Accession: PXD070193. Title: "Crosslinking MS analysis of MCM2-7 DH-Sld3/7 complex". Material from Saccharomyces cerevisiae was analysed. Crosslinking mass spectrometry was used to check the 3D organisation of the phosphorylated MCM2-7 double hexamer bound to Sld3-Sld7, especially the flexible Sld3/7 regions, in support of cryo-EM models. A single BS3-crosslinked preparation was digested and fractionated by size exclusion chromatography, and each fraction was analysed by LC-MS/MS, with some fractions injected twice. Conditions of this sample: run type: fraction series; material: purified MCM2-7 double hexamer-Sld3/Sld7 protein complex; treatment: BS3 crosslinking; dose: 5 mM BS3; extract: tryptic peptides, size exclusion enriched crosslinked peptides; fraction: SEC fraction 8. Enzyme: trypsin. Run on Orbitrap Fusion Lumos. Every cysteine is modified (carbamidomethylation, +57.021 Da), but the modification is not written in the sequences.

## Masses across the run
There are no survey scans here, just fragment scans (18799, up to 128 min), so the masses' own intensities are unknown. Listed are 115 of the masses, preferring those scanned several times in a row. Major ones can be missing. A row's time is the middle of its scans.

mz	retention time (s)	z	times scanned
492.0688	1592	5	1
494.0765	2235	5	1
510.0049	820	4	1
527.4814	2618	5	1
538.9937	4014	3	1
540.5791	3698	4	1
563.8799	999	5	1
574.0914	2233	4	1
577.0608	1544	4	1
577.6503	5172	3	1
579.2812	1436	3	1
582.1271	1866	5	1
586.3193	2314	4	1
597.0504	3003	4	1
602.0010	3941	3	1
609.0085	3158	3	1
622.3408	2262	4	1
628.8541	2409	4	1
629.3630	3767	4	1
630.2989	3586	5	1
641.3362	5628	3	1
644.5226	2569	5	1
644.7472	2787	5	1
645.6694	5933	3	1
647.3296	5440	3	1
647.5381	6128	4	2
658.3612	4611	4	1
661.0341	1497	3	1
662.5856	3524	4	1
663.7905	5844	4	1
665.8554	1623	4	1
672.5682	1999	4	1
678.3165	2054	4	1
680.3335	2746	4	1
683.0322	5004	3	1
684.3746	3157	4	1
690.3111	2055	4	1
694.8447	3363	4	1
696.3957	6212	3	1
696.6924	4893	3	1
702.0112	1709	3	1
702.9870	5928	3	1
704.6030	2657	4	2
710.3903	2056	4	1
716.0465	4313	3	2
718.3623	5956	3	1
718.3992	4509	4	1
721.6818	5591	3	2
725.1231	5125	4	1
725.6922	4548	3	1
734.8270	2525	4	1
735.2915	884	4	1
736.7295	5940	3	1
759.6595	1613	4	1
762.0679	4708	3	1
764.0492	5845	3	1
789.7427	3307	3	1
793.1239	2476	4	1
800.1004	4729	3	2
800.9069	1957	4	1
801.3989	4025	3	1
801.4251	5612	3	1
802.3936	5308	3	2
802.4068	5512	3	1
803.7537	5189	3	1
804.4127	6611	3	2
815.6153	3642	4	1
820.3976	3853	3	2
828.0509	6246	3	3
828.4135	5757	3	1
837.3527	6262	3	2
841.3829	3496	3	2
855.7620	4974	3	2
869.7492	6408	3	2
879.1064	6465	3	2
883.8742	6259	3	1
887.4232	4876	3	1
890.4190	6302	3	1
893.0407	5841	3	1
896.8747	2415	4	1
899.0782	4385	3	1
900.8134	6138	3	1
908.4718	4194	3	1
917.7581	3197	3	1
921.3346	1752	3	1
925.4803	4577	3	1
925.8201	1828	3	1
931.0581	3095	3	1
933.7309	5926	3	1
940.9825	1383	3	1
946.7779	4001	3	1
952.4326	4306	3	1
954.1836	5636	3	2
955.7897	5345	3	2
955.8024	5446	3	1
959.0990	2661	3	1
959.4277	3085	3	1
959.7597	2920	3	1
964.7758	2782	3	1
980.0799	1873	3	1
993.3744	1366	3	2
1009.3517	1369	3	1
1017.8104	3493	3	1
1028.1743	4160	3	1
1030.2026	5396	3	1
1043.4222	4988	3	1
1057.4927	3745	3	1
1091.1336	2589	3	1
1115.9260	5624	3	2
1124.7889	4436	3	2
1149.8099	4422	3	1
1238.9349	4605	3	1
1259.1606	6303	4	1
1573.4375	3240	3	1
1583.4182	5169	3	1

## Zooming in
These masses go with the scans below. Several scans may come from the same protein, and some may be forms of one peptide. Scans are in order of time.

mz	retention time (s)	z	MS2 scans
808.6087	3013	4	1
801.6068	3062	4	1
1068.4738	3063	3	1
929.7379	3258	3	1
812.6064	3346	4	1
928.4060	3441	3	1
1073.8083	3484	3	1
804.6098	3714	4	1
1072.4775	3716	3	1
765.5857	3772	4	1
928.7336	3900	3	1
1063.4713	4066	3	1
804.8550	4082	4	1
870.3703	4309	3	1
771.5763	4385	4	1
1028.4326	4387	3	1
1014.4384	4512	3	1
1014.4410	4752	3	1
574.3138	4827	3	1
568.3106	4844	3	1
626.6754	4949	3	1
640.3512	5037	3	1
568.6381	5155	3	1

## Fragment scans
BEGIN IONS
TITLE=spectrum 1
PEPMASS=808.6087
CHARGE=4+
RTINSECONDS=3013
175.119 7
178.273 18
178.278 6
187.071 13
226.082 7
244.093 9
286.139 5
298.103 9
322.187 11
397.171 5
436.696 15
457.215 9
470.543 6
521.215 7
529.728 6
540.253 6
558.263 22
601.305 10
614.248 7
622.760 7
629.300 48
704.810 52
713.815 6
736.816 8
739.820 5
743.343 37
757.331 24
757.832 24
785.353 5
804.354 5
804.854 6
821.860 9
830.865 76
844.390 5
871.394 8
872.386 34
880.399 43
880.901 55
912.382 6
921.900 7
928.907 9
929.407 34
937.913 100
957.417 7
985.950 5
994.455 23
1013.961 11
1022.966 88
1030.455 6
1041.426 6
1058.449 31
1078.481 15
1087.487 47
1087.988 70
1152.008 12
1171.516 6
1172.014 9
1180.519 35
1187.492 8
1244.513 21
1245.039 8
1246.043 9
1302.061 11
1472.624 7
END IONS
Putative peptide: REGNTANEGEEGLDVFSW(ox)TEEEEREFR
Match probability: 65%
Protein: DNA replication licensing factor MCM2 (MCM2, P29469), if the peptide is right
Labelled peaks:
175.119 y1
187.071 internal EG
226.082 internal NE-H2O
244.093 internal NE
286.139 internal GLD
322.187 y2
436.696 b8++
457.215 b4
521.215 b10-NH3++
529.728 b10++
540.253 b5-H2O
558.263 b5
601.305 a6
614.248 b12-NH3++
622.760 b12++
629.300 b6
704.810 y10-H2O++
713.815 y10++
736.816 b14++
743.343 b7
757.331 y11++
757.832 y11++ 13C
804.354 p-NH3++++
821.860 y12-H2O++
830.865 y12++
844.390 a8
871.394 y13-H2O++
872.386 b8
880.399 y13++
880.901 y13++ 13C
912.382 b9-NH3
928.907 y14-H2O++
929.407 b9
937.913 y14++
985.950 y15-NH3++
994.455 y7
1013.961 y16-H2O++
1022.966 y16++
1030.455 a10
1041.426 b10-NH3
1058.449 b10
1078.481 y17-H2O++
1087.487 y17++
1087.988 y17++ 13C
1152.008 y18++
1171.516 y19-H2O++
1172.014 y19-NH3++
1180.519 y19++
1187.492 b11
1244.513 b12
1245.039 y20++
1302.061 y21++
1472.624 b14

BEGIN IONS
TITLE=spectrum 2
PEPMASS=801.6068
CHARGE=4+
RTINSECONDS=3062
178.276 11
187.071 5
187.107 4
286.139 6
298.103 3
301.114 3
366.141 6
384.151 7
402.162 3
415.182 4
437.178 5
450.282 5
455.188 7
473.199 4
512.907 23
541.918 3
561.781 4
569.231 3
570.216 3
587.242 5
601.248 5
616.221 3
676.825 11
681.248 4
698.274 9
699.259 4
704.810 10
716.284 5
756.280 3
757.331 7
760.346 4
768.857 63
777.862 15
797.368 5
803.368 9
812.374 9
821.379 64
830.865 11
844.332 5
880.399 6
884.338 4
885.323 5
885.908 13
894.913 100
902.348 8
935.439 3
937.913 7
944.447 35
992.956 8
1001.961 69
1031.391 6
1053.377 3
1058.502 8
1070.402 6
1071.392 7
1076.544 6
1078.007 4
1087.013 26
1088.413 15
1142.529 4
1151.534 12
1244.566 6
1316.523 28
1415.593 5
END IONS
Putative peptide: EGNTANEGEEGLDVFSW(ox)TEEEEREFRK
Match probability: 90%
Protein: DNA replication licensing factor MCM2 (MCM2, P29469)
Labelled peaks:
187.071 b2
286.139 internal GLD
301.114 b3
384.151 b4-H2O
402.162 b4
415.182 internal EGLD
437.178 internal FSW(ox)
450.282 y3
455.188 b5-H2O
473.199 b5
561.781 y8++
569.231 b6-H2O
570.216 b6-NH3
587.242 b6
676.825 y10++
698.274 b7-H2O
699.259 b7-NH3
716.284 b7
756.280 b8-NH3
768.857 y11-H2O++
777.862 y11++
812.374 y12-H2O++
821.379 y12++
884.338 b9-H2O
885.323 b9-NH3
885.908 y13-H2O++
894.913 y13++
902.348 b9
935.439 y14-H2O++
944.447 y14++
992.956 y15-H2O++
1001.961 y15++
1031.391 b10
1058.502 y16++
1070.402 b11-H2O
1071.392 b11-NH3
1078.007 y17-H2O++
1087.013 y17++
1088.413 b11
1142.529 y18-H2O++
1151.534 y18++
1244.566 y20++
1316.523 b13
1415.593 b14

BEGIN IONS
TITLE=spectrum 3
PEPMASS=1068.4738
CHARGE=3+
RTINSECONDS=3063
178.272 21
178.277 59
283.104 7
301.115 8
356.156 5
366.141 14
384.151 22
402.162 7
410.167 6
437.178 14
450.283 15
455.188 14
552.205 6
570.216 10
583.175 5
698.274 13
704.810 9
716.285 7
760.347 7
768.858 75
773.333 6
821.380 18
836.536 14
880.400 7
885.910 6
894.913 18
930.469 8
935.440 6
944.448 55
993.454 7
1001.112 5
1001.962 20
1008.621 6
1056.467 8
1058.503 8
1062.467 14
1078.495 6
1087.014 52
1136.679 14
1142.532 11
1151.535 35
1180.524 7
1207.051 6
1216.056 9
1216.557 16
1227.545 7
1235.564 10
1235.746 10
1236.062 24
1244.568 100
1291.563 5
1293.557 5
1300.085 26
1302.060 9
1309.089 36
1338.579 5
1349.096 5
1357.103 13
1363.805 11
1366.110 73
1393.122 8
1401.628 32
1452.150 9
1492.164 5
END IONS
Same neutral mass as scan 2, at another charge and at about the same time. The peaks in common include scan 2's y12++, y13++, y14++, y15++, y16++, y17++, y18++ and y20++.
Putative peptide: EGNTANEGEEGLDVFSW(ox)TEEEEREFRK
Match probability: 65%
Protein: DNA replication licensing factor MCM2 (MCM2, P29469), if the peptide is right
Labelled peaks:
283.104 b3-H2O
301.115 b3
384.151 b4-H2O
402.162 b4
450.283 y3
455.188 b5-H2O
570.216 b6-NH3
698.274 b7-H2O
716.285 b7
768.858 y11-H2O++
821.380 y12++
885.910 y13-H2O++
894.913 y13++
935.440 y14-H2O++
944.448 y14++
993.454 y15-NH3++
1001.962 y15++
1058.503 y16++
1062.467 p-H2O+++
1078.495 y17-NH3++
1087.014 y17++
1142.532 y18-H2O++
1151.535 y18++
1207.051 y19-H2O++
1216.056 y19++
1216.557 y19++ 13C
1235.564 y20-H2O++
1236.062 y20-NH3++
1244.568 y20++
1300.085 y21-H2O++
1309.089 y21++
1357.103 y22-H2O++
1366.110 y22++
1393.122 y23-NH3++
1401.628 y23++
1452.150 y24++

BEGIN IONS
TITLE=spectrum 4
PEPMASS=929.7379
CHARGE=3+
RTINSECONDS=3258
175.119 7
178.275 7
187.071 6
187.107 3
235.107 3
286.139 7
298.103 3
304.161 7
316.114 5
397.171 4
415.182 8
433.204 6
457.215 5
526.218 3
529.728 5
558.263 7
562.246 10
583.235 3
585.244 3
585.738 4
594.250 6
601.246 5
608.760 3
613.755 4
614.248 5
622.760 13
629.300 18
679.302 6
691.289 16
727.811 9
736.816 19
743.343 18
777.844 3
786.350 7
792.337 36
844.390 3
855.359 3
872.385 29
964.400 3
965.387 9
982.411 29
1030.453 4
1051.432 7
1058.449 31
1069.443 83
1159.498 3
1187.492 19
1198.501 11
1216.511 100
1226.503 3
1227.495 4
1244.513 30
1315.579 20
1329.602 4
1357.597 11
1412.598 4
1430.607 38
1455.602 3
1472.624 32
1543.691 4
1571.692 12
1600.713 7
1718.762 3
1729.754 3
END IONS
Putative peptide: REGNTANEGEEGLDVFSW(kyn)TEEEER
Match probability: 90%
Protein: DNA replication licensing factor MCM2 (MCM2, P29469)
Labelled peaks:
175.119 y1
187.071 internal EG
235.107 internal FS
286.139 internal GLD
298.103 internal EGE-H2O
304.161 y2
316.114 internal EGE
415.182 internal EGLD
433.204 y3
457.215 b4
526.218 y8-H2O++
529.728 b10++
558.263 b5
562.246 y4
585.244 b11-H2O++
585.738 b11-NH3++
594.250 b11++
608.760 y9++
613.755 b12-H2O++
614.248 b12-NH3++
622.760 b12++
629.300 b6
679.302 b13++
691.289 y5
727.811 b14-H2O++
736.816 b14++
743.343 b7
777.844 b15-NH3++
786.350 b15++
792.337 y6
844.390 a8
855.359 b8-NH3
872.385 b8
964.400 y7-H2O
965.387 y7-NH3
982.411 y7
1030.453 a10
1051.432 y8-H2O
1058.449 b10
1069.443 y8
1159.498 a11
1187.492 b11
1198.501 y9-H2O
1216.511 y9
1226.503 b12-H2O
1227.495 b12-NH3
1244.513 b12
1315.579 y10
1329.602 a13
1357.597 b13
1412.598 y11-H2O
1430.607 y11
1455.602 b14-NH3
1472.624 b14
1543.691 y12
1571.692 b15
1600.713 y13
1718.762 b16
1729.754 y14

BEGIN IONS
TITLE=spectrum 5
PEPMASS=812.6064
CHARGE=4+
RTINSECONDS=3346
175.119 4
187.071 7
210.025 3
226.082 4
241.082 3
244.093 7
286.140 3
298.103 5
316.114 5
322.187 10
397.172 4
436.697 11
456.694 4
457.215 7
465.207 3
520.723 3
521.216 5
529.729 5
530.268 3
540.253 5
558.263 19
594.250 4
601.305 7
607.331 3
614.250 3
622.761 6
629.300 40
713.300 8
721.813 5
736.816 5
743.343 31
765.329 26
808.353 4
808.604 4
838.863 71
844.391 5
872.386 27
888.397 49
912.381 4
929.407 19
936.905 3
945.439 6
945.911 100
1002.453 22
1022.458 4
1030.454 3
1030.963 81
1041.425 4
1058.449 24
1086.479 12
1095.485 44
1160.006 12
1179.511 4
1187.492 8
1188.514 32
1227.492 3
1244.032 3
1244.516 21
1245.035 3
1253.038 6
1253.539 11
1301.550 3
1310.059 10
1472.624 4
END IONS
Relative to scan 4, the neutral mass is about 460.20 Da heavier. Recurring here: scan 4's b10++, b11, b11++, b12, b12++, b14, b14++ and y1. Moved by the same mass, divided by the ion's charge: that scan's y9++ to 838.863 (y12++ here).
Putative peptide: REGNTANEGEEGLDVFSW(diox)TEEEEREFR
Match probability: 80%
Protein: DNA replication licensing factor MCM2 (MCM2, P29469), if the peptide is right
Labelled peaks:
175.119 y1
187.071 internal EG
226.082 internal NE-H2O
244.093 internal NE
286.140 internal GLD
298.103 internal EGE-H2O
316.114 internal EGE
322.187 y2
436.697 b8++
456.694 b9-NH3++
457.215 b4
465.207 b9++
520.723 b10-H2O++
521.216 b10-NH3++
529.729 b10++
530.268 a5
540.253 b5-H2O
558.263 b5
594.250 b11++
601.305 a6
607.331 y4
614.250 b12-NH3++
622.761 b12++
629.300 b6
713.300 y10-NH3++
721.813 y10++
736.816 b14++
743.343 b7
765.329 y11++
808.353 p-NH3++++
808.604 p-NH3++++ 13C
838.863 y12++
844.391 a8
872.386 b8
888.397 y13++
912.381 b9-NH3
929.407 b9
936.905 y14-H2O++
945.911 y14++
1002.453 y15++
1022.458 y16-NH3++
1030.454 a10
1030.963 y16++
1041.425 b10-NH3
1058.449 b10
1086.479 y17-H2O++
1095.485 y17++
1160.006 y18++
1179.511 y19-H2O++
1187.492 b11
1188.514 y19++
1227.492 b12-NH3
1244.032 y20-H2O++
1244.516 b12
1253.038 y20++
1253.539 y20++ 13C
1301.550 y21-NH3++
1310.059 y21++
1472.624 b14

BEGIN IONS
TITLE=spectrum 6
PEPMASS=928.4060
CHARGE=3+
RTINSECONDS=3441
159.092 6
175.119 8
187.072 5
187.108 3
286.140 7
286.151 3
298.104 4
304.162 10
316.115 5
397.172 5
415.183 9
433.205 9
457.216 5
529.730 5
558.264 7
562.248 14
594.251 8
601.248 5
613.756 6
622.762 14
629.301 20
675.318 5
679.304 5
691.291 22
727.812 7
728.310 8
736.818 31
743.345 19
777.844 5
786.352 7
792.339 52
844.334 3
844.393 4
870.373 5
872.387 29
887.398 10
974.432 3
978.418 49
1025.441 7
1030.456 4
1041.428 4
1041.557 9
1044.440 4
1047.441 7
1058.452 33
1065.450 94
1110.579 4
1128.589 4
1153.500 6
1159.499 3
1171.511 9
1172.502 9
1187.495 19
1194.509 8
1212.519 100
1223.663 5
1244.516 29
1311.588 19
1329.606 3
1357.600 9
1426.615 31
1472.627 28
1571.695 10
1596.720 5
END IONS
Against scan 4, the neutral mass is about 4.00 Da lighter. Recurring here: that scan's b15, b15++, y1, y2, y3, y4, y5 and y6. Moved by the same mass: that scan's y7 to 978.418, y8 to 1065.450, y9 to 1212.519, y10 to 1311.588, y11 to 1426.615.
Putative peptide: REGNTANEGEEGLDVFSWTEEEER
Match probability: 99%
Protein: DNA replication licensing factor MCM2 (MCM2, P29469)
Labelled peaks:
159.092 immonium W
175.119 y1
187.072 internal EG
286.140 internal GLD
286.151 b2
298.104 internal EGE-H2O
304.162 y2
316.115 internal EGE
415.183 internal EGLD
433.205 y3
457.216 b4
529.730 b10++
558.264 b5
562.248 y4
594.251 b11++
613.756 b12-H2O++
622.762 b12++
629.301 b6
679.304 b13++
691.291 y5
727.812 b14-H2O++
728.310 b14-NH3++
736.818 b14++
743.345 b7
777.844 b15-NH3++
786.352 b15++
792.339 y6
844.393 a8
872.387 b8
978.418 y7
1030.456 a10
1041.428 b10-NH3
1047.441 y8-H2O
1058.452 b10
1065.450 y8
1159.499 a11
1187.495 b11
1194.509 y9-H2O
1212.519 y9
1244.516 b12
1311.588 y10
1329.606 a13
1357.600 b13
1426.615 y11
1472.627 b14
1571.695 b15
1596.720 y13

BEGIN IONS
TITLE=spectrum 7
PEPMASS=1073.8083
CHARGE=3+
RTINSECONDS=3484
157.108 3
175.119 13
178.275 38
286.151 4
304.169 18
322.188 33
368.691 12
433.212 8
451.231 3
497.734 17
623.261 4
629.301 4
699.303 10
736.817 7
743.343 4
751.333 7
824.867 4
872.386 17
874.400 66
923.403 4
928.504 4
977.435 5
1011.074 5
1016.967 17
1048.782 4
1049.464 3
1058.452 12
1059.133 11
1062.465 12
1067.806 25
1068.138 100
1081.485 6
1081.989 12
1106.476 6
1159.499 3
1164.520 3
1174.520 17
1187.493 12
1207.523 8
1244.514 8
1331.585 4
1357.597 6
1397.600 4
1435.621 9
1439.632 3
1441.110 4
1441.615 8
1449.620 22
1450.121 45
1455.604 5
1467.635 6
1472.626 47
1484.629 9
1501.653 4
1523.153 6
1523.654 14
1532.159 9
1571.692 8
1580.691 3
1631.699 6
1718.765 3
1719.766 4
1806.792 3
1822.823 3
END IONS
Compared with scan 4, this peptide measures about 432.21 Da heavier. Recurring here: scan 4's b11, b12, b13, b14, b14++, b15, b16 and y1. Moved by the same mass, divided by the ion's charge: scan 4's y8 to 1501.653 (y11 here), y9++ to 824.867 (y12++ here).
Putative peptide: REGNTANEGEEGLDVFSW(kyn)TEEEEREFR
Match probability: 90%
Protein: DNA replication licensing factor MCM2 (MCM2, P29469)
Labelled peaks:
157.108 y1-H2O
175.119 y1
286.151 b2
304.169 y4++
322.188 y2
368.691 y5++
433.212 y6++
451.231 y3
497.734 y7++
629.301 b6
699.303 y10-NH3++
736.817 b14++
743.343 b7
751.333 y11++
824.867 y12++
872.386 b8
874.400 y13++
923.403 y14-NH3++
977.435 y7-NH3
1016.967 y16++
1058.452 b10
1067.806 p-H2O+++
1068.138 p-NH3+++
1081.485 y17++
1081.989 y17++ 13C
1106.476 y8-NH3
1159.499 a11
1174.520 y19++
1187.493 b11
1207.523 y9-NH3
1244.514 b12
1331.585 y22++
1357.597 b13
1397.600 y10-NH3
1441.110 b25-NH3++
1441.615 b25-NH3++ 13C
1449.620 b25++
1450.121 b25++ 13C
1455.604 b14-NH3
1467.635 y25++
1472.626 b14
1484.629 y11-NH3
1501.653 y11
1523.153 b26++
1523.654 y26-NH3++
1532.159 y26++
1571.692 b15
1631.699 y12-NH3
1718.765 b16
1719.766 b16 13C

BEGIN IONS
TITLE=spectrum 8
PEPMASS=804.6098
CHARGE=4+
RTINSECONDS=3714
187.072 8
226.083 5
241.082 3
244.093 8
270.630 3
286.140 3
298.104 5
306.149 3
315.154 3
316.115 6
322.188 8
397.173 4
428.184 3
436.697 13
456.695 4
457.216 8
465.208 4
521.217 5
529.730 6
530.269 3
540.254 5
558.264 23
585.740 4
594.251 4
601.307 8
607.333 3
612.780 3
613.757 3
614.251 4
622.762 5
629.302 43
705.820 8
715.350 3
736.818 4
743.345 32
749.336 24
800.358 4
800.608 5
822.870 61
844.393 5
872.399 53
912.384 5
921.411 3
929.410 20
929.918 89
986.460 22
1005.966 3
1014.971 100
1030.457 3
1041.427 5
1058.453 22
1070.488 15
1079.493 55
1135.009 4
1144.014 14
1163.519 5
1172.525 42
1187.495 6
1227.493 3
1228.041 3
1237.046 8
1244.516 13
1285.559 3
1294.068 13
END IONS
Against scan 7, the neutral mass is about 3.99 Da lighter. Recurring here: scan 7's b6, b7, b10, b11, b12, b14++ and y2. Shifted by that mass, divided by the ion's charge: that scan's y11++ to 749.336, y12++ to 822.870, y16++ to 1014.971, y17++ to 1079.493, y19++ to 1172.525.
Putative peptide: REGNTANEGEEGLDVFSWTEEEEREFR
Match probability: 99%
Protein: DNA replication licensing factor MCM2 (MCM2, P29469)
Labelled peaks:
187.072 internal EG
226.083 internal NE-H2O
244.093 internal NE
270.630 b5-H2O++
286.140 internal GLD
298.104 internal EGE-H2O
306.149 b6-H2O++
315.154 b6++
316.115 internal EGE
322.188 y2
428.184 b8-NH3++
436.697 b8++
456.695 b9-NH3++
457.216 b4
465.208 b9++
521.217 b10-NH3++
529.730 b10++
530.269 a5
540.254 b5-H2O
558.264 b5
585.740 b11-NH3++
594.251 b11++
601.307 a6
607.333 y4
612.780 y9++
613.757 b12-H2O++
614.251 b12-NH3++
622.762 b12++
629.302 b6
705.820 y10++
715.350 a7
736.818 b14++
743.345 b7
749.336 y11++
800.358 p-NH3++++
800.608 p-NH3++++ 13C
822.870 y12++
912.384 b9-NH3
921.411 y14-NH3++
929.410 b9
929.918 y14++
986.460 y15++
1005.966 y16-H2O++
1014.971 y16++
1030.457 a10
1041.427 b10-NH3
1058.453 b10
1070.488 y17-H2O++
1079.493 y17++
1135.009 y18-H2O++
1144.014 y18++
1163.519 y19-H2O++
1172.525 y19++
1187.495 b11
1227.493 b12-NH3
1228.041 y20-H2O++
1237.046 y20++
1244.516 b12
1285.559 y21-NH3++
1294.068 y21++

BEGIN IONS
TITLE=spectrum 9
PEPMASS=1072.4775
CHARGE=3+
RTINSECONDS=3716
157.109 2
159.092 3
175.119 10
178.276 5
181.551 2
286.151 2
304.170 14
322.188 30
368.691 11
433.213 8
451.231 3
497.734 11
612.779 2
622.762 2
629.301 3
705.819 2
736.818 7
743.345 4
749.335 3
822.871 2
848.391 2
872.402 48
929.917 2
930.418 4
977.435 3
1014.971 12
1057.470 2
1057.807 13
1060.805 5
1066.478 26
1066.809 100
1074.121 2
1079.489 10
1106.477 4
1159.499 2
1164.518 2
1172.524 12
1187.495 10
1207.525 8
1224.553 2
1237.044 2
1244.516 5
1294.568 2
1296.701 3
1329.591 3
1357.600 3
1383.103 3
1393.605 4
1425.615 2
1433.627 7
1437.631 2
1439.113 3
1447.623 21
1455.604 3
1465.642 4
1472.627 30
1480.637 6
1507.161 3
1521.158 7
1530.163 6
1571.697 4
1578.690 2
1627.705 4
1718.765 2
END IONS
Same neutral mass as scan 8, at another charge and at about the same time. Shared peaks include scan 8's y10++, y11++, y12++, y14++, y16++, y17++, y19++ and y20++.
Putative peptide: REGNTANEGEEGLDVFSWTEEEEREFR
Match probability: 99%
Protein: DNA replication licensing factor MCM2 (MCM2, P29469)
Labelled peaks:
157.109 y1-H2O
159.092 immonium W
175.119 y1
286.151 b2
304.170 y4++
322.188 y2
368.691 y5++
433.213 y6++
451.231 y3
497.734 y7++
612.779 y9++
622.762 b12++
629.301 b6
705.819 y10++
736.818 b14++
743.345 b7
749.335 y11++
822.871 y12++
848.391 y6-NH3
929.917 y14++
930.418 y14++ 13C
977.435 y7-NH3
1014.971 y16++
1066.478 p-H2O+++
1066.809 p-NH3+++
1079.489 y17++
1106.477 y8-NH3
1159.499 a11
1172.524 y19++
1187.495 b11
1207.525 y9-NH3
1224.553 y9
1237.044 y20++
1244.516 b12
1329.591 y22++
1357.600 b13
1383.103 b24++
1393.605 y10-NH3
1439.113 b25-NH3++
1447.623 b25++
1455.604 b14-NH3
1465.642 y25++
1472.627 b14
1480.637 y11-NH3
1521.158 b26++
1530.163 y26++
1571.697 b15
1627.705 y12-NH3
1718.765 b16

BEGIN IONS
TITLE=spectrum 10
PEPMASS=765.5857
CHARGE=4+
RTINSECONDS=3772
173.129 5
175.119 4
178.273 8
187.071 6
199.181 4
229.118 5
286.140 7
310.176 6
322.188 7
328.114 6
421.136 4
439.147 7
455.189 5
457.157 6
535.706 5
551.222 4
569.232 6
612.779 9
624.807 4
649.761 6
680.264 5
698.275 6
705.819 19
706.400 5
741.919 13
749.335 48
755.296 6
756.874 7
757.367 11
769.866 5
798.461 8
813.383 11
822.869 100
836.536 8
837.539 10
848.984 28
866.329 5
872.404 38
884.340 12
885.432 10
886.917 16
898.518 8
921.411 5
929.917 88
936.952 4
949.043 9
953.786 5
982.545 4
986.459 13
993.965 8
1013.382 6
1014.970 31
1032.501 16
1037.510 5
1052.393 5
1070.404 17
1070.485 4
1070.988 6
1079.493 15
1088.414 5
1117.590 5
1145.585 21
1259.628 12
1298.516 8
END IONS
Compared with scan 8, the neutral mass is about 156.10 Da lighter. Recurring here: that scan's y9++, y10++, y11++, y12++, y14++, y15++, y16++ and y17++. Shifted by that mass: scan 8's b12 to 1088.414 (b11 here).
Putative peptide: EGNTANEGEEGLDVFSWTEEEEREFR
Match probability: 90%
Protein: DNA replication licensing factor MCM2 (MCM2, P29469)
Labelled peaks:
175.119 y1
187.071 b2
229.118 internal LD
286.140 internal GLD
322.188 y2
455.189 b5-H2O
569.232 b6-H2O
612.779 y9++
698.275 b7-H2O
705.819 y10++
749.335 y11++
755.296 b8-H2O
822.869 y12++
872.404 y13++
884.340 b9-H2O
921.411 y14-NH3++
929.917 y14++
986.459 y15++
1013.382 b10-H2O
1014.970 y16++
1070.404 b11-H2O
1070.485 y17-H2O++
1070.988 y17-H2O++ 13C
1079.493 y17++
1088.414 b11
1298.516 b13-H2O

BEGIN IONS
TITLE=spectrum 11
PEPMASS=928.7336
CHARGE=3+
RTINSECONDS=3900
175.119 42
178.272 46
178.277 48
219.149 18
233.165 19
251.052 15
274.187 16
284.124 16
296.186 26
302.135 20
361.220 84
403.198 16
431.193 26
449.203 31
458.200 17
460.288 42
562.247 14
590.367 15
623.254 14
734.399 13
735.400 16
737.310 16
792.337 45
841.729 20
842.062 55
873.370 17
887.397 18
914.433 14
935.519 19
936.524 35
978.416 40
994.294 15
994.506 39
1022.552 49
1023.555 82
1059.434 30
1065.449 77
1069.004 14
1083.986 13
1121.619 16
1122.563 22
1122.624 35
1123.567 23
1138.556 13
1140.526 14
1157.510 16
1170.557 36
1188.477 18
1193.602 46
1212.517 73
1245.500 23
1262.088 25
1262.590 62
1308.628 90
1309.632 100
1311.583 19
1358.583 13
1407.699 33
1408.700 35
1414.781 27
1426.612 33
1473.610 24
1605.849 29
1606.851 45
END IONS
Against scan 6, this peptide measures about 0.98 Da heavier. Recurring here: scan 6's y1, y4, y6, y7, y8, y9, y10 and y11. Moved by the same mass: scan 6's b4 to 458.200, b8 to 873.370, b10 to 1059.434, b11 to 1188.477, b12 to 1245.500.
Putative peptide: REGN(deam)TANEGEEGLDVFSWTEEEER
Match probability: 90%
Not ruled out: REGNTAN(deam)EGEEGLDVFSWTEEEER 5%
Protein: DNA replication licensing factor MCM2 (MCM2, P29469)
Labelled peaks under the best match:
175.119 y1
449.203 internal DVFS
458.200 b4
562.247 y4
623.254 b12++
737.310 b14++
792.337 y6
873.370 b8
978.416 y7
1059.434 b10
1065.449 y8
1188.477 b11
1212.517 y9
1245.500 b12
1311.583 y10
1358.583 b13
1426.612 y11
1473.610 b14

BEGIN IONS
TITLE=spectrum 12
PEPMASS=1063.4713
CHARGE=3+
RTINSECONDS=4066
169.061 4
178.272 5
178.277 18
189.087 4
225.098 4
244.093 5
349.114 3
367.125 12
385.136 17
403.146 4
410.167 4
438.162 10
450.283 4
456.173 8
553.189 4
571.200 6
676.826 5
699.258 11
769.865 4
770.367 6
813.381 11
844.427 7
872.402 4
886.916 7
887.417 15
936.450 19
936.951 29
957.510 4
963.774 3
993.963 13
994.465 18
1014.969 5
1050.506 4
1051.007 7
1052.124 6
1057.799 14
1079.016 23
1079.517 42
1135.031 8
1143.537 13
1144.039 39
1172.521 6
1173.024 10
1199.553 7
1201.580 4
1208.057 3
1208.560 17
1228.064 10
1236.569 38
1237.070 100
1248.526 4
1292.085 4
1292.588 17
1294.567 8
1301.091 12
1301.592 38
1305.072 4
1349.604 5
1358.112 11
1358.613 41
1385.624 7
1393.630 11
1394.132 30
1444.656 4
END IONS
Putative peptide: EGN(deam)TANEGEEGLDVFSWTEEEEREFRK
Match probability: 90%
Protein: DNA replication licensing factor MCM2 (MCM2, P29469)
Labelled peaks:
169.061 b2-H2O
385.136 b4-H2O
403.146 b4
450.283 y3
456.173 b5-H2O
571.200 b6-NH3
676.826 y10++
699.258 b7-H2O
769.865 y11++
770.367 y11++ 13C
813.381 y12++
886.916 y13++
887.417 y13++ 13C
936.450 y14++
936.951 y14++ 13C
993.963 y15++
994.465 y15++ 13C
1050.506 y16++
1051.007 y16++ 13C
1057.799 p-NH3+++
1079.016 y17++
1079.517 y17++ 13C
1135.031 y18-NH3++
1143.537 y18++
1199.553 y19-NH3++
1208.057 y19++
1228.064 y20-NH3++
1236.569 y20++
1237.070 y20++ 13C
1292.085 y21-H2O++
1292.588 y21-NH3++
1301.091 y21++
1349.604 y22-NH3++
1358.112 y22++
1393.630 y23++
1394.132 y23++ 13C

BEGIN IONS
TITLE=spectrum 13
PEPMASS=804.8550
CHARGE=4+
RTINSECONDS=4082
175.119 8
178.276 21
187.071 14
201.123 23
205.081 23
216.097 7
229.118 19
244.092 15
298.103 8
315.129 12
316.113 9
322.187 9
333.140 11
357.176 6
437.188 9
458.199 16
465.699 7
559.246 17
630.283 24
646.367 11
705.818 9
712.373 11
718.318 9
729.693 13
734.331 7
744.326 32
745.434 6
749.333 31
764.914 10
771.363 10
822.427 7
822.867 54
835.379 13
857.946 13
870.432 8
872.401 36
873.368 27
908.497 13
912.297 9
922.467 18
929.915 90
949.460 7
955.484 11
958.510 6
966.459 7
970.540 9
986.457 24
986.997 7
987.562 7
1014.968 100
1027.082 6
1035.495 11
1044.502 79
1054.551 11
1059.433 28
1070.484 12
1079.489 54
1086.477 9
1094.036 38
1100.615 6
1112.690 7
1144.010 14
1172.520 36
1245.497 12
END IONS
Compared with scan 9, the neutral mass is about 0.98 Da heavier. The peaks in common include that scan's y2, y10++, y11++, y12++, y14++, y16++, y17++ and y19++. Shifted by that mass: that scan's b6 to 630.283, b7 to 744.326, b12 to 1245.497.
Putative peptide: REGN(deam)TANEGEEGLDVFSWTEEEEREFR
Match probability: 95%
Protein: DNA replication licensing factor MCM2 (MCM2, P29469)
Labelled peaks:
175.119 y1
187.071 internal EG
201.123 internal LD-CO
216.097 internal NE-CO
229.118 internal LD
244.092 internal NE
298.103 internal EGE-H2O
315.129 internal ANE
316.113 internal EGE
322.187 y2
437.188 b8++
458.199 b4
465.699 b9++
559.246 b5
630.283 b6
705.818 y10++
744.326 b7
749.333 y11++
822.867 y12++
872.401 y13++
873.368 b8
929.915 y14++
986.457 y15++
1014.968 y16++
1059.433 b10
1070.484 y17-H2O++
1079.489 y17++
1144.010 y18++
1172.520 y19++
1245.497 b12

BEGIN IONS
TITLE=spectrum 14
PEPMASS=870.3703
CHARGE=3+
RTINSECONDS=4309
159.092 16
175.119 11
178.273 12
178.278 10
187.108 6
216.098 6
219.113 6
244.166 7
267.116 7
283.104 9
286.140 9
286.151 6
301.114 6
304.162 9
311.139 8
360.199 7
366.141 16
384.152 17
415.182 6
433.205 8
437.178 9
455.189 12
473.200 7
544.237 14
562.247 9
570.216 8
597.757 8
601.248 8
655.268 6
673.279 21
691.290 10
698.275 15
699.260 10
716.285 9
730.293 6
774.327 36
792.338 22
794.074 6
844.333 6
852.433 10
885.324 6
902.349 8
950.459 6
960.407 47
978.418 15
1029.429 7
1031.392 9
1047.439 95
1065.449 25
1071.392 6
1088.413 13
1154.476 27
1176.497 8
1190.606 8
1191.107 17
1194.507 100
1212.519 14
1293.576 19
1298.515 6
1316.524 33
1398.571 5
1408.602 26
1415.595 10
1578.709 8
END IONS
Putative peptide: unknown

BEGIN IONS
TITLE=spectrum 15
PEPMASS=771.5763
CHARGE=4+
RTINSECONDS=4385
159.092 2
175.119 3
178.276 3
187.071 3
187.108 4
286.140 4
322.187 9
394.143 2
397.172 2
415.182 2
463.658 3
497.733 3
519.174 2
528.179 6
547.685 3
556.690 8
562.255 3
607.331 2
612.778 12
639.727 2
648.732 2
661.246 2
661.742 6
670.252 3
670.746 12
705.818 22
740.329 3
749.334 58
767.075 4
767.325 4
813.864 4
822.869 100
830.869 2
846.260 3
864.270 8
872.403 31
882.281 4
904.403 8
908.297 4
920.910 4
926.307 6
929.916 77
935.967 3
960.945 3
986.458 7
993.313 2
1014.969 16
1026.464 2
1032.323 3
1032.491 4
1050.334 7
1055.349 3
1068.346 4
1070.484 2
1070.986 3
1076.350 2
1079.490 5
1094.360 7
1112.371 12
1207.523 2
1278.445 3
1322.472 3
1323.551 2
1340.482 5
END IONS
Relative to scan 10, the neutral mass is about 23.96 Da heavier. Shared peaks include scan 10's y10++, y11++, y12++, y13++, y14++, y15++, y16++ and y17++. Moved by the same mass: scan 10's b11 to 1112.371.
Putative peptide: EGNTANEGEEGLDVFSWTEEEEREFR, carrying an aluminium ion in place of three protons (+23.958 Da) at an undetermined site
Match probability: 90%
Protein: DNA replication licensing factor MCM2 (MCM2, P29469)
Labelled peaks:
159.092 immonium W
175.119 y1
187.071 b2
286.140 internal GLD
322.187 y2
415.182 internal EGLD
497.733 y7++
562.255 y8++
607.331 y4
612.778 y9++
705.818 y10++
740.329 y11-H2O++
749.334 y11++
767.075 p-H2O++++
767.325 p-H2O++++ 13C
813.864 y12-H2O++
822.869 y12++
872.403 y13++
908.297 b9-H2O
920.910 y14-H2O++
926.307 b9
929.916 y14++
986.458 y15++
1014.969 y16++
1055.349 b10
1070.484 y17-H2O++
1070.986 y17-NH3++
1079.490 y17++
1094.360 b11-H2O
1112.371 b11
1207.523 y9-NH3
1322.472 b13-H2O
1340.482 b13

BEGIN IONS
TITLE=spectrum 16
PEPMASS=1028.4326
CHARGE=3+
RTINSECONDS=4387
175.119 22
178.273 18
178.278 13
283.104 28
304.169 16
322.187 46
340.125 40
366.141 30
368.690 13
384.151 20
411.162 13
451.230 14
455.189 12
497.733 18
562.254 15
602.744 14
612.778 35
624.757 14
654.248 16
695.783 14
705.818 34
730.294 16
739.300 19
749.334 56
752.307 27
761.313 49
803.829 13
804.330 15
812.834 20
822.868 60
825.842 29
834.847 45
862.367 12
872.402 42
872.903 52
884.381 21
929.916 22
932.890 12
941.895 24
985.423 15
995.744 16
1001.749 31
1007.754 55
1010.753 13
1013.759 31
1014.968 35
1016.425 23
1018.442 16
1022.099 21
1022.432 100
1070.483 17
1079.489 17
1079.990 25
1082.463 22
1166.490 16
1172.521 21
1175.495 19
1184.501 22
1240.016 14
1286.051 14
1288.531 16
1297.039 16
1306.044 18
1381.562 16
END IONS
Same neutral mass as scan 15, at another charge and at about the same time. A modification may sit on another residue here, which would move the fragments between the two sites. Shared peaks include scan 15's y9++, y10++, y11++, y12++, y13++, y14++, y16++ and y17++.
Putative peptide: EGNTANEGEEGLDVFSWTEEEEREFR with an aluminium ion in place of three protons (+23.958 Da) (unlocalised)
Match probability: 90%
Protein: DNA replication licensing factor MCM2 (MCM2, P29469)
Labelled peaks:
175.119 y1
283.104 b3-H2O
304.169 y4++
322.187 y2
368.690 y5++
384.151 b4-H2O
451.230 y3
455.189 b5-H2O
497.733 y7++
562.254 y8++
612.778 y9++
705.818 y10++
749.334 y11++
822.868 y12++
872.402 y13++
872.903 y13++ 13C
929.916 y14++
1014.968 y16++
1022.432 p-H2O+++
1070.483 y17-H2O++
1079.489 y17++
1079.990 y17++ 13C
1175.495 y19-H2O++
1184.501 y19++
1240.016 y20-H2O++
1297.039 y21-H2O++
1306.044 y21++
1381.562 b24++

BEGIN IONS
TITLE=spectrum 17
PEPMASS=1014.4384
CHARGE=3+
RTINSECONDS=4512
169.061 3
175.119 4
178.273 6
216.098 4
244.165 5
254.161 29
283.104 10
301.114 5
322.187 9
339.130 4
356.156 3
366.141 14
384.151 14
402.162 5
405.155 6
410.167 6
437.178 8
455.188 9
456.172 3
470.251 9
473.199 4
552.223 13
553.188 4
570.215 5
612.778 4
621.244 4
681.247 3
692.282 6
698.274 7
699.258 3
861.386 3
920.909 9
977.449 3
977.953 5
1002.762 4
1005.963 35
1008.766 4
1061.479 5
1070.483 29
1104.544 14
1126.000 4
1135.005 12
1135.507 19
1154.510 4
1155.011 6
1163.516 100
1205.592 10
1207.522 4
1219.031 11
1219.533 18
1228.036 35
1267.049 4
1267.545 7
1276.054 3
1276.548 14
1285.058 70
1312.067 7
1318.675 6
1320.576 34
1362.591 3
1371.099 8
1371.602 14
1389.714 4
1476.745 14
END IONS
Compared with scan 10, this peptide measures about 18.02 Da lighter. The peaks in common include that scan's y1, y2 and y9++. Moved by the same mass, divided by the ion's charge: that scan's y14++ to 920.909, y15++ to 977.449, y16++ to 1005.963, y17++ to 1070.483.
Putative peptide: EGNTANEGEEGLD(-h2o)VFSWTEEEEREFR
Match probability: 50%
Not ruled out: EGNTANEGEEGLDVFS(-h2o)WTEEEEREFR 35%
Protein: DNA replication licensing factor MCM2 (MCM2, P29469)
Labelled peaks under the best match:
169.061 b2-H2O
175.119 y1
216.098 internal NT
283.104 b3-H2O
301.114 b3
322.187 y2
384.151 b4-H2O
402.162 b4
455.188 b5-H2O
456.172 b5-NH3
473.199 b5
570.215 b6-NH3
612.778 y9++
698.274 b7-H2O
699.258 b7-NH3
920.909 y14++
977.449 y15++
977.953 y15++ 13C
1005.963 y16++
1008.766 p-NH3+++
1061.479 y17-H2O++
1070.483 y17++
1126.000 y18-H2O++
1135.005 y18++
1135.507 y18++ 13C
1154.510 y19-H2O++
1155.011 y19-NH3++
1163.516 y19++
1207.522 y9-NH3
1219.031 y20-H2O++
1219.533 y20-NH3++
1228.036 y20++
1276.054 y21-H2O++
1276.548 y21-NH3++
1285.058 y21++
1312.067 y22-NH3++
1320.576 y22++
1362.591 y23-NH3++
1371.099 y23++
1371.602 y23++ 13C

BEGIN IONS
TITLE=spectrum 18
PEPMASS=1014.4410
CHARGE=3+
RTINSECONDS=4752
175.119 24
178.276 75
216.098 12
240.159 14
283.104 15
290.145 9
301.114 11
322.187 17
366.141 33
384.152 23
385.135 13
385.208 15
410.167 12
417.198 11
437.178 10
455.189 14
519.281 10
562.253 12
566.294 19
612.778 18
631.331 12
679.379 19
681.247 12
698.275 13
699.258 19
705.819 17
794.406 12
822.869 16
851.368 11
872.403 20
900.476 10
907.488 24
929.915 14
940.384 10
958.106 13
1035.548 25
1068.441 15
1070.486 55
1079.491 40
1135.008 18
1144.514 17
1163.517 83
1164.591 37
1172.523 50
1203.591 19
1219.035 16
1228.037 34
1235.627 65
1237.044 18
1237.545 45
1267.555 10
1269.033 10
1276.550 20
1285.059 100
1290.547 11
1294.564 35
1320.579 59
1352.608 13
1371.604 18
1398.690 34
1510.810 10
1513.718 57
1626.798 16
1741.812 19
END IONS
Putative peptide: no confident match

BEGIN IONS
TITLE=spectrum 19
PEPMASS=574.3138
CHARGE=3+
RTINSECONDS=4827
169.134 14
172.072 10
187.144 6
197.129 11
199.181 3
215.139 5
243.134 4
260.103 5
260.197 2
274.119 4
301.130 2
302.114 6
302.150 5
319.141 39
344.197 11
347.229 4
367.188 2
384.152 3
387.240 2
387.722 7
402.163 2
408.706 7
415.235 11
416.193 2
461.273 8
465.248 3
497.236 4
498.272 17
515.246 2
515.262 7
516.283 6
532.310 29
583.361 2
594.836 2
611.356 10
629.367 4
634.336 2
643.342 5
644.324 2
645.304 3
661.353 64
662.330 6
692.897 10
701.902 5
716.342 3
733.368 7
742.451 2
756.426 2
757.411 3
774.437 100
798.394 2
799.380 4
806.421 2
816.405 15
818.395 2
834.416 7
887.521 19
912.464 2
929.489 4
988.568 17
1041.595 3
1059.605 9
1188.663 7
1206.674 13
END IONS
Putative peptide: NGFPVFATIIEANSIK
Match probability: 99%
Protein: DNA replication licensing factor MCM2 (MCM2, P29469)
Labelled peaks:
169.134 internal PV-CO
172.072 b2
187.144 internal TI-CO
197.129 internal PV
215.139 internal TI
243.134 internal IE
260.197 y2
301.130 b3-H2O
302.114 b3-NH3
302.150 internal GFP
319.141 b3
344.197 internal FPV
347.229 y3
387.722 y7++
402.163 internal EANS
415.235 internal PVFA
416.193 b4
461.273 y4
515.262 b5
516.283 internal PVFAT
532.310 y5
594.836 y11-H2O++
629.367 internal PVFATI
634.336 a6
643.342 y6-H2O
644.324 b6-H2O
645.304 b6-NH3
661.353 y6
662.330 b6
692.897 y13-H2O++
701.902 y13++
716.342 b7-NH3
733.368 b7
756.426 y7-H2O
757.411 y7-NH3
774.437 y7
806.421 a8
816.405 b8-H2O
834.416 b8
887.521 y8
929.489 b9-H2O
988.568 y9
1041.595 y10-H2O
1059.605 y10
1188.663 y11-H2O
1206.674 y11

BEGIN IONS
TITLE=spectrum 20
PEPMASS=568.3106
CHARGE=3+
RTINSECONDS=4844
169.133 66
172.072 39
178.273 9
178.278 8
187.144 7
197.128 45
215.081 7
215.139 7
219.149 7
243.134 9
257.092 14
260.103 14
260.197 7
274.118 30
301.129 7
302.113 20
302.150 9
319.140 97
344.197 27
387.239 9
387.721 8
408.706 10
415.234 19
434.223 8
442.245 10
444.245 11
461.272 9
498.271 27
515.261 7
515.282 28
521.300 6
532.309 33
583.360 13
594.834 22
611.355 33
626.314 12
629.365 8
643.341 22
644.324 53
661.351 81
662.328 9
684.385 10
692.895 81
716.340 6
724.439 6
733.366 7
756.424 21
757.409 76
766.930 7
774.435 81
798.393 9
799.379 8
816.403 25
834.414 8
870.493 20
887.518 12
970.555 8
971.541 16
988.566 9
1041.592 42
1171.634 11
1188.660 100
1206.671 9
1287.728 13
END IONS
Compared with scan 19, the neutral mass is about 18.01 Da lighter. Shared peaks include scan 19's b7, y2, y4, y5, y6, y7, y7++ and y8. Shifted by that mass, divided by the ion's charge: scan 19's b8 to 816.403, y9 to 970.555, y10 to 1041.592, y11 to 1188.660, y13++ to 692.895.
Putative peptide: NGFPVFAT(-h2o)IIEANSIK
Match probability: 90%
Protein: DNA replication licensing factor MCM2 (MCM2, P29469)
Labelled peaks:
169.133 internal PV-CO
172.072 b2
197.128 internal PV
215.139 internal IE-CO
243.134 internal IE
260.197 y2
301.129 b3-H2O
302.113 b3-NH3
302.150 internal GFP
319.140 b3
344.197 internal FPV
387.721 y7++
415.234 internal PVFA
444.245 y4-NH3
461.272 y4
498.271 internal PVFAT(-h2o)
515.261 b5
515.282 y5-NH3
521.300 y10++
532.309 y5
594.834 y11++
611.355 internal PVFAT(-h2o)I
643.341 y6-H2O
644.324 b6-H2O
661.351 y6
662.328 b6
684.385 y13-NH3++
692.895 y13++
716.340 b7-NH3
733.366 b7
756.424 y7-H2O
757.409 y7-NH3
774.435 y7
798.393 b8-H2O
799.379 b8-NH3
816.403 b8
870.493 y8-NH3
887.518 y8
970.555 y9
1041.592 y10
1188.660 y11
1287.728 y12

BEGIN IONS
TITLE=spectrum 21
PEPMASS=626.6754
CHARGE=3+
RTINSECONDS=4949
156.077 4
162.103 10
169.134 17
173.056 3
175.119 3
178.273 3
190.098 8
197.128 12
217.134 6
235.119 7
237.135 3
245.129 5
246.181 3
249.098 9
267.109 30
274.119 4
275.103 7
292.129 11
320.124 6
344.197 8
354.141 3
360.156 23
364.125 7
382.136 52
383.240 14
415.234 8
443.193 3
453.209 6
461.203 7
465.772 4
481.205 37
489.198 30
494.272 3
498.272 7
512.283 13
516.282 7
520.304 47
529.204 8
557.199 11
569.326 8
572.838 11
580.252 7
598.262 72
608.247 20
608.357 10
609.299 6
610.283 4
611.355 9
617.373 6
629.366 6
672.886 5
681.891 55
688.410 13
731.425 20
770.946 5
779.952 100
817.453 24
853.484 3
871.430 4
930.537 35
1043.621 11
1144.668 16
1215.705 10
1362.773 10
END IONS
Putative peptide: N(deam)GFPVFATIIEANSIKR
Match probability: 95%
Protein: DNA replication licensing factor MCM2 (MCM2, P29469)
Labelled peaks:
173.056 b2
175.119 y1
292.129 a3
320.124 b3
344.197 internal FPV
415.234 internal PVFA
465.772 y8++
516.282 internal PVFAT
520.304 y14+++
569.326 y15+++
572.838 y10++
608.357 y11++
617.373 y5
629.366 internal PVFATI
672.886 y12-H2O++
681.891 y12++
688.410 y6
731.425 y13++
770.946 y14-H2O++
779.952 y14++
817.453 y7
853.484 y15++
930.537 y8
1043.621 y9
1144.668 y10
1215.705 y11
1362.773 y12

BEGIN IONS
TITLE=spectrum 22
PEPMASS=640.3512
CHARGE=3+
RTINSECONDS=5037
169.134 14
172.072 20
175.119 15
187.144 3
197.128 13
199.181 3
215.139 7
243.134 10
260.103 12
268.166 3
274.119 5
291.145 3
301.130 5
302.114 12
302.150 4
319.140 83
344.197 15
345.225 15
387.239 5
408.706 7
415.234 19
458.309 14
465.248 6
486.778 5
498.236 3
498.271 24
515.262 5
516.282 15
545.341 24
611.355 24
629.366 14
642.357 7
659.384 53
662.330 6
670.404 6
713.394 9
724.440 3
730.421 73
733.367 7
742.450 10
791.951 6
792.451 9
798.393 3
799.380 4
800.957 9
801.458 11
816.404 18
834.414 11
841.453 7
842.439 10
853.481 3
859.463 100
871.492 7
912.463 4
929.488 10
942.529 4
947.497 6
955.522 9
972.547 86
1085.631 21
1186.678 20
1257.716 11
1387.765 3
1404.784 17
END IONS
Relative to scan 19, this peptide measures about 198.11 Da heavier. Shared peaks include that scan's b2, b3, b5, b6, b7 and b8. Moved by the same mass: that scan's y2 to 458.309 (y3 here), y3 to 545.341 (y4 here), y4 to 659.384 (y5 here), y5 to 730.421 (y6 here), y6 to 859.463 (y7 here).
Putative peptide: NGFPVFATIIEANSIK(ac)R
Match probability: 90%
Protein: DNA replication licensing factor MCM2 (MCM2, P29469)
Labelled peaks:
169.134 internal PV-CO
172.072 b2
175.119 y1
187.144 internal TI-CO
197.128 internal PV
215.139 internal TI
243.134 internal IE
291.145 a3
301.130 b3-H2O
302.114 b3-NH3
302.150 internal GFP
319.140 b3
344.197 internal FPV
345.225 y2
415.234 internal PVFA
458.309 y3
486.778 y8++
498.236 b5-NH3
515.262 b5
516.282 internal PVFAT
545.341 y4
629.366 y11++
642.357 y5-NH3
659.384 y5
662.330 b6
713.394 y6-NH3
730.421 y6
733.367 b7
791.951 y14-H2O++
792.451 y14-NH3++
800.957 y14++
801.458 y14++ 13C
816.404 b8-H2O
834.414 b8
841.453 y7-H2O
842.439 y7-NH3
859.463 y7
929.488 b9-H2O
947.497 b9
955.522 y8-NH3
972.547 y8
1085.631 y9
1186.678 y10
1257.716 y11
1387.765 y12-NH3
1404.784 y12

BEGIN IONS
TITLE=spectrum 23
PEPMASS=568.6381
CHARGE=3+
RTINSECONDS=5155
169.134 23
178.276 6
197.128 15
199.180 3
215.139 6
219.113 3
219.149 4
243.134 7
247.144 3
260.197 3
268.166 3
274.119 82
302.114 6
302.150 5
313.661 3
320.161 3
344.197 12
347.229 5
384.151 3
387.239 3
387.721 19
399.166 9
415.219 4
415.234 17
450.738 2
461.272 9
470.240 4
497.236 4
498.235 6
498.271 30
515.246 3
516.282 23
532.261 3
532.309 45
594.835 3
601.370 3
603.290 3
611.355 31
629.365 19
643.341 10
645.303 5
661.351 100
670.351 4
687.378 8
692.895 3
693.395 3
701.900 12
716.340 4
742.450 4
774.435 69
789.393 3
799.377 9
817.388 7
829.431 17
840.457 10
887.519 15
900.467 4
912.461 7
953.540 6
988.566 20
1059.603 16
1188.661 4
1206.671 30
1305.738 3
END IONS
Compared with scan 19, this peptide measures about 17.03 Da lighter. Recurring here: that scan's y6, y7, y7++, y8, y9, y10, y11 and y13++. Moved by the same mass: scan 19's b3 to 302.114, b4 to 399.166, b5 to 498.235, b6 to 645.303, b7 to 716.340.
Putative peptide: N(-nh3)GFPVFATIIEANSIK
Match probability: 70%
Protein: DNA replication licensing factor MCM2 (MCM2, P29469), if the peptide is right
Labelled peaks:
169.134 internal PV-CO
197.128 internal PV
215.139 internal TI
219.113 internal FA
219.149 internal VF-CO
243.134 internal IE
247.144 internal VF
260.197 y2
274.119 a3
302.114 b3
302.150 internal GFP
320.161 internal FAT
344.197 internal FPV
347.229 y3
387.721 y7++
399.166 b4
415.234 internal PVFA
461.272 y4
470.240 a5
498.235 b5
516.282 internal PVFAT
532.309 y5
594.835 y11-H2O++
629.365 internal PVFATI
643.341 y6-H2O
645.303 b6
661.351 y6
692.895 y13-H2O++
693.395 y13-H2O++ 13C
701.900 y13++
716.340 b7
774.435 y7
789.393 a8
799.377 b8-H2O
817.388 b8
887.519 y8
912.461 b9-H2O
988.566 y9
1059.603 y10
1188.661 y11-H2O
1206.671 y11
1305.738 y12

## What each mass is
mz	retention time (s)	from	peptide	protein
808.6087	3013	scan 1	REGNTANEGEEGLDVFSW(ox)TEEEEREFR (uncertain)	MCM2, if the peptide is right
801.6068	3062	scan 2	EGNTANEGEEGLDVFSW(ox)TEEEEREFRK	MCM2
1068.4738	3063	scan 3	EGNTANEGEEGLDVFSW(ox)TEEEEREFRK (uncertain)	MCM2, if the peptide is right
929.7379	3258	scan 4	REGNTANEGEEGLDVFSW(kyn)TEEEER	MCM2
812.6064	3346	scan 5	REGNTANEGEEGLDVFSW(diox)TEEEEREFR (uncertain)	MCM2, if the peptide is right
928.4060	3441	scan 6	REGNTANEGEEGLDVFSWTEEEER	MCM2
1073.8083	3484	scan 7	REGNTANEGEEGLDVFSW(kyn)TEEEEREFR	MCM2
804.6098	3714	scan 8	REGNTANEGEEGLDVFSWTEEEEREFR	MCM2
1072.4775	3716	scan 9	REGNTANEGEEGLDVFSWTEEEEREFR	MCM2
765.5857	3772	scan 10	EGNTANEGEEGLDVFSWTEEEEREFR	MCM2
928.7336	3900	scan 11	REGN(deam)TANEGEEGLDVFSWTEEEER (site uncertain)	MCM2
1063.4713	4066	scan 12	EGN(deam)TANEGEEGLDVFSWTEEEEREFRK	MCM2
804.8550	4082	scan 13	REGN(deam)TANEGEEGLDVFSWTEEEEREFR	MCM2
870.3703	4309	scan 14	unlabelled	-
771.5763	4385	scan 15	EGNTANEGEEGLDVFSWTEEEEREFR, carrying an aluminium ion in place of three protons (+23.958 Da) at an undetermined site	MCM2
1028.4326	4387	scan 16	EGNTANEGEEGLDVFSWTEEEEREFR with an aluminium ion in place of three protons (+23.958 Da) (unlocalised)	MCM2
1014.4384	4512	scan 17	EGNTANEGEEGLD(-h2o)VFSWTEEEEREFR (site uncertain)	MCM2
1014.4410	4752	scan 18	unlabelled	-
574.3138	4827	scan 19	NGFPVFATIIEANSIK	MCM2
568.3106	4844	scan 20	NGFPVFAT(-h2o)IIEANSIK	MCM2
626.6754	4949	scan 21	N(deam)GFPVFATIIEANSIKR	MCM2
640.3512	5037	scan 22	NGFPVFATIIEANSIK(ac)R	MCM2
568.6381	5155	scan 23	N(-nh3)GFPVFATIIEANSIK (uncertain)	MCM2, if the peptide is right

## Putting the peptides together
- Scans 2, 4, 6, 7, 8, 9, 10, 11, 12, 13, 15, 16, 17, 19, 20, 21 and 22: 6 peptides of DNA replication licensing factor MCM2 (MCM2, P29469). These scans cover residues 442-486 of its 868 residues. Scans 1, 3, 5 and 23 may belong here too.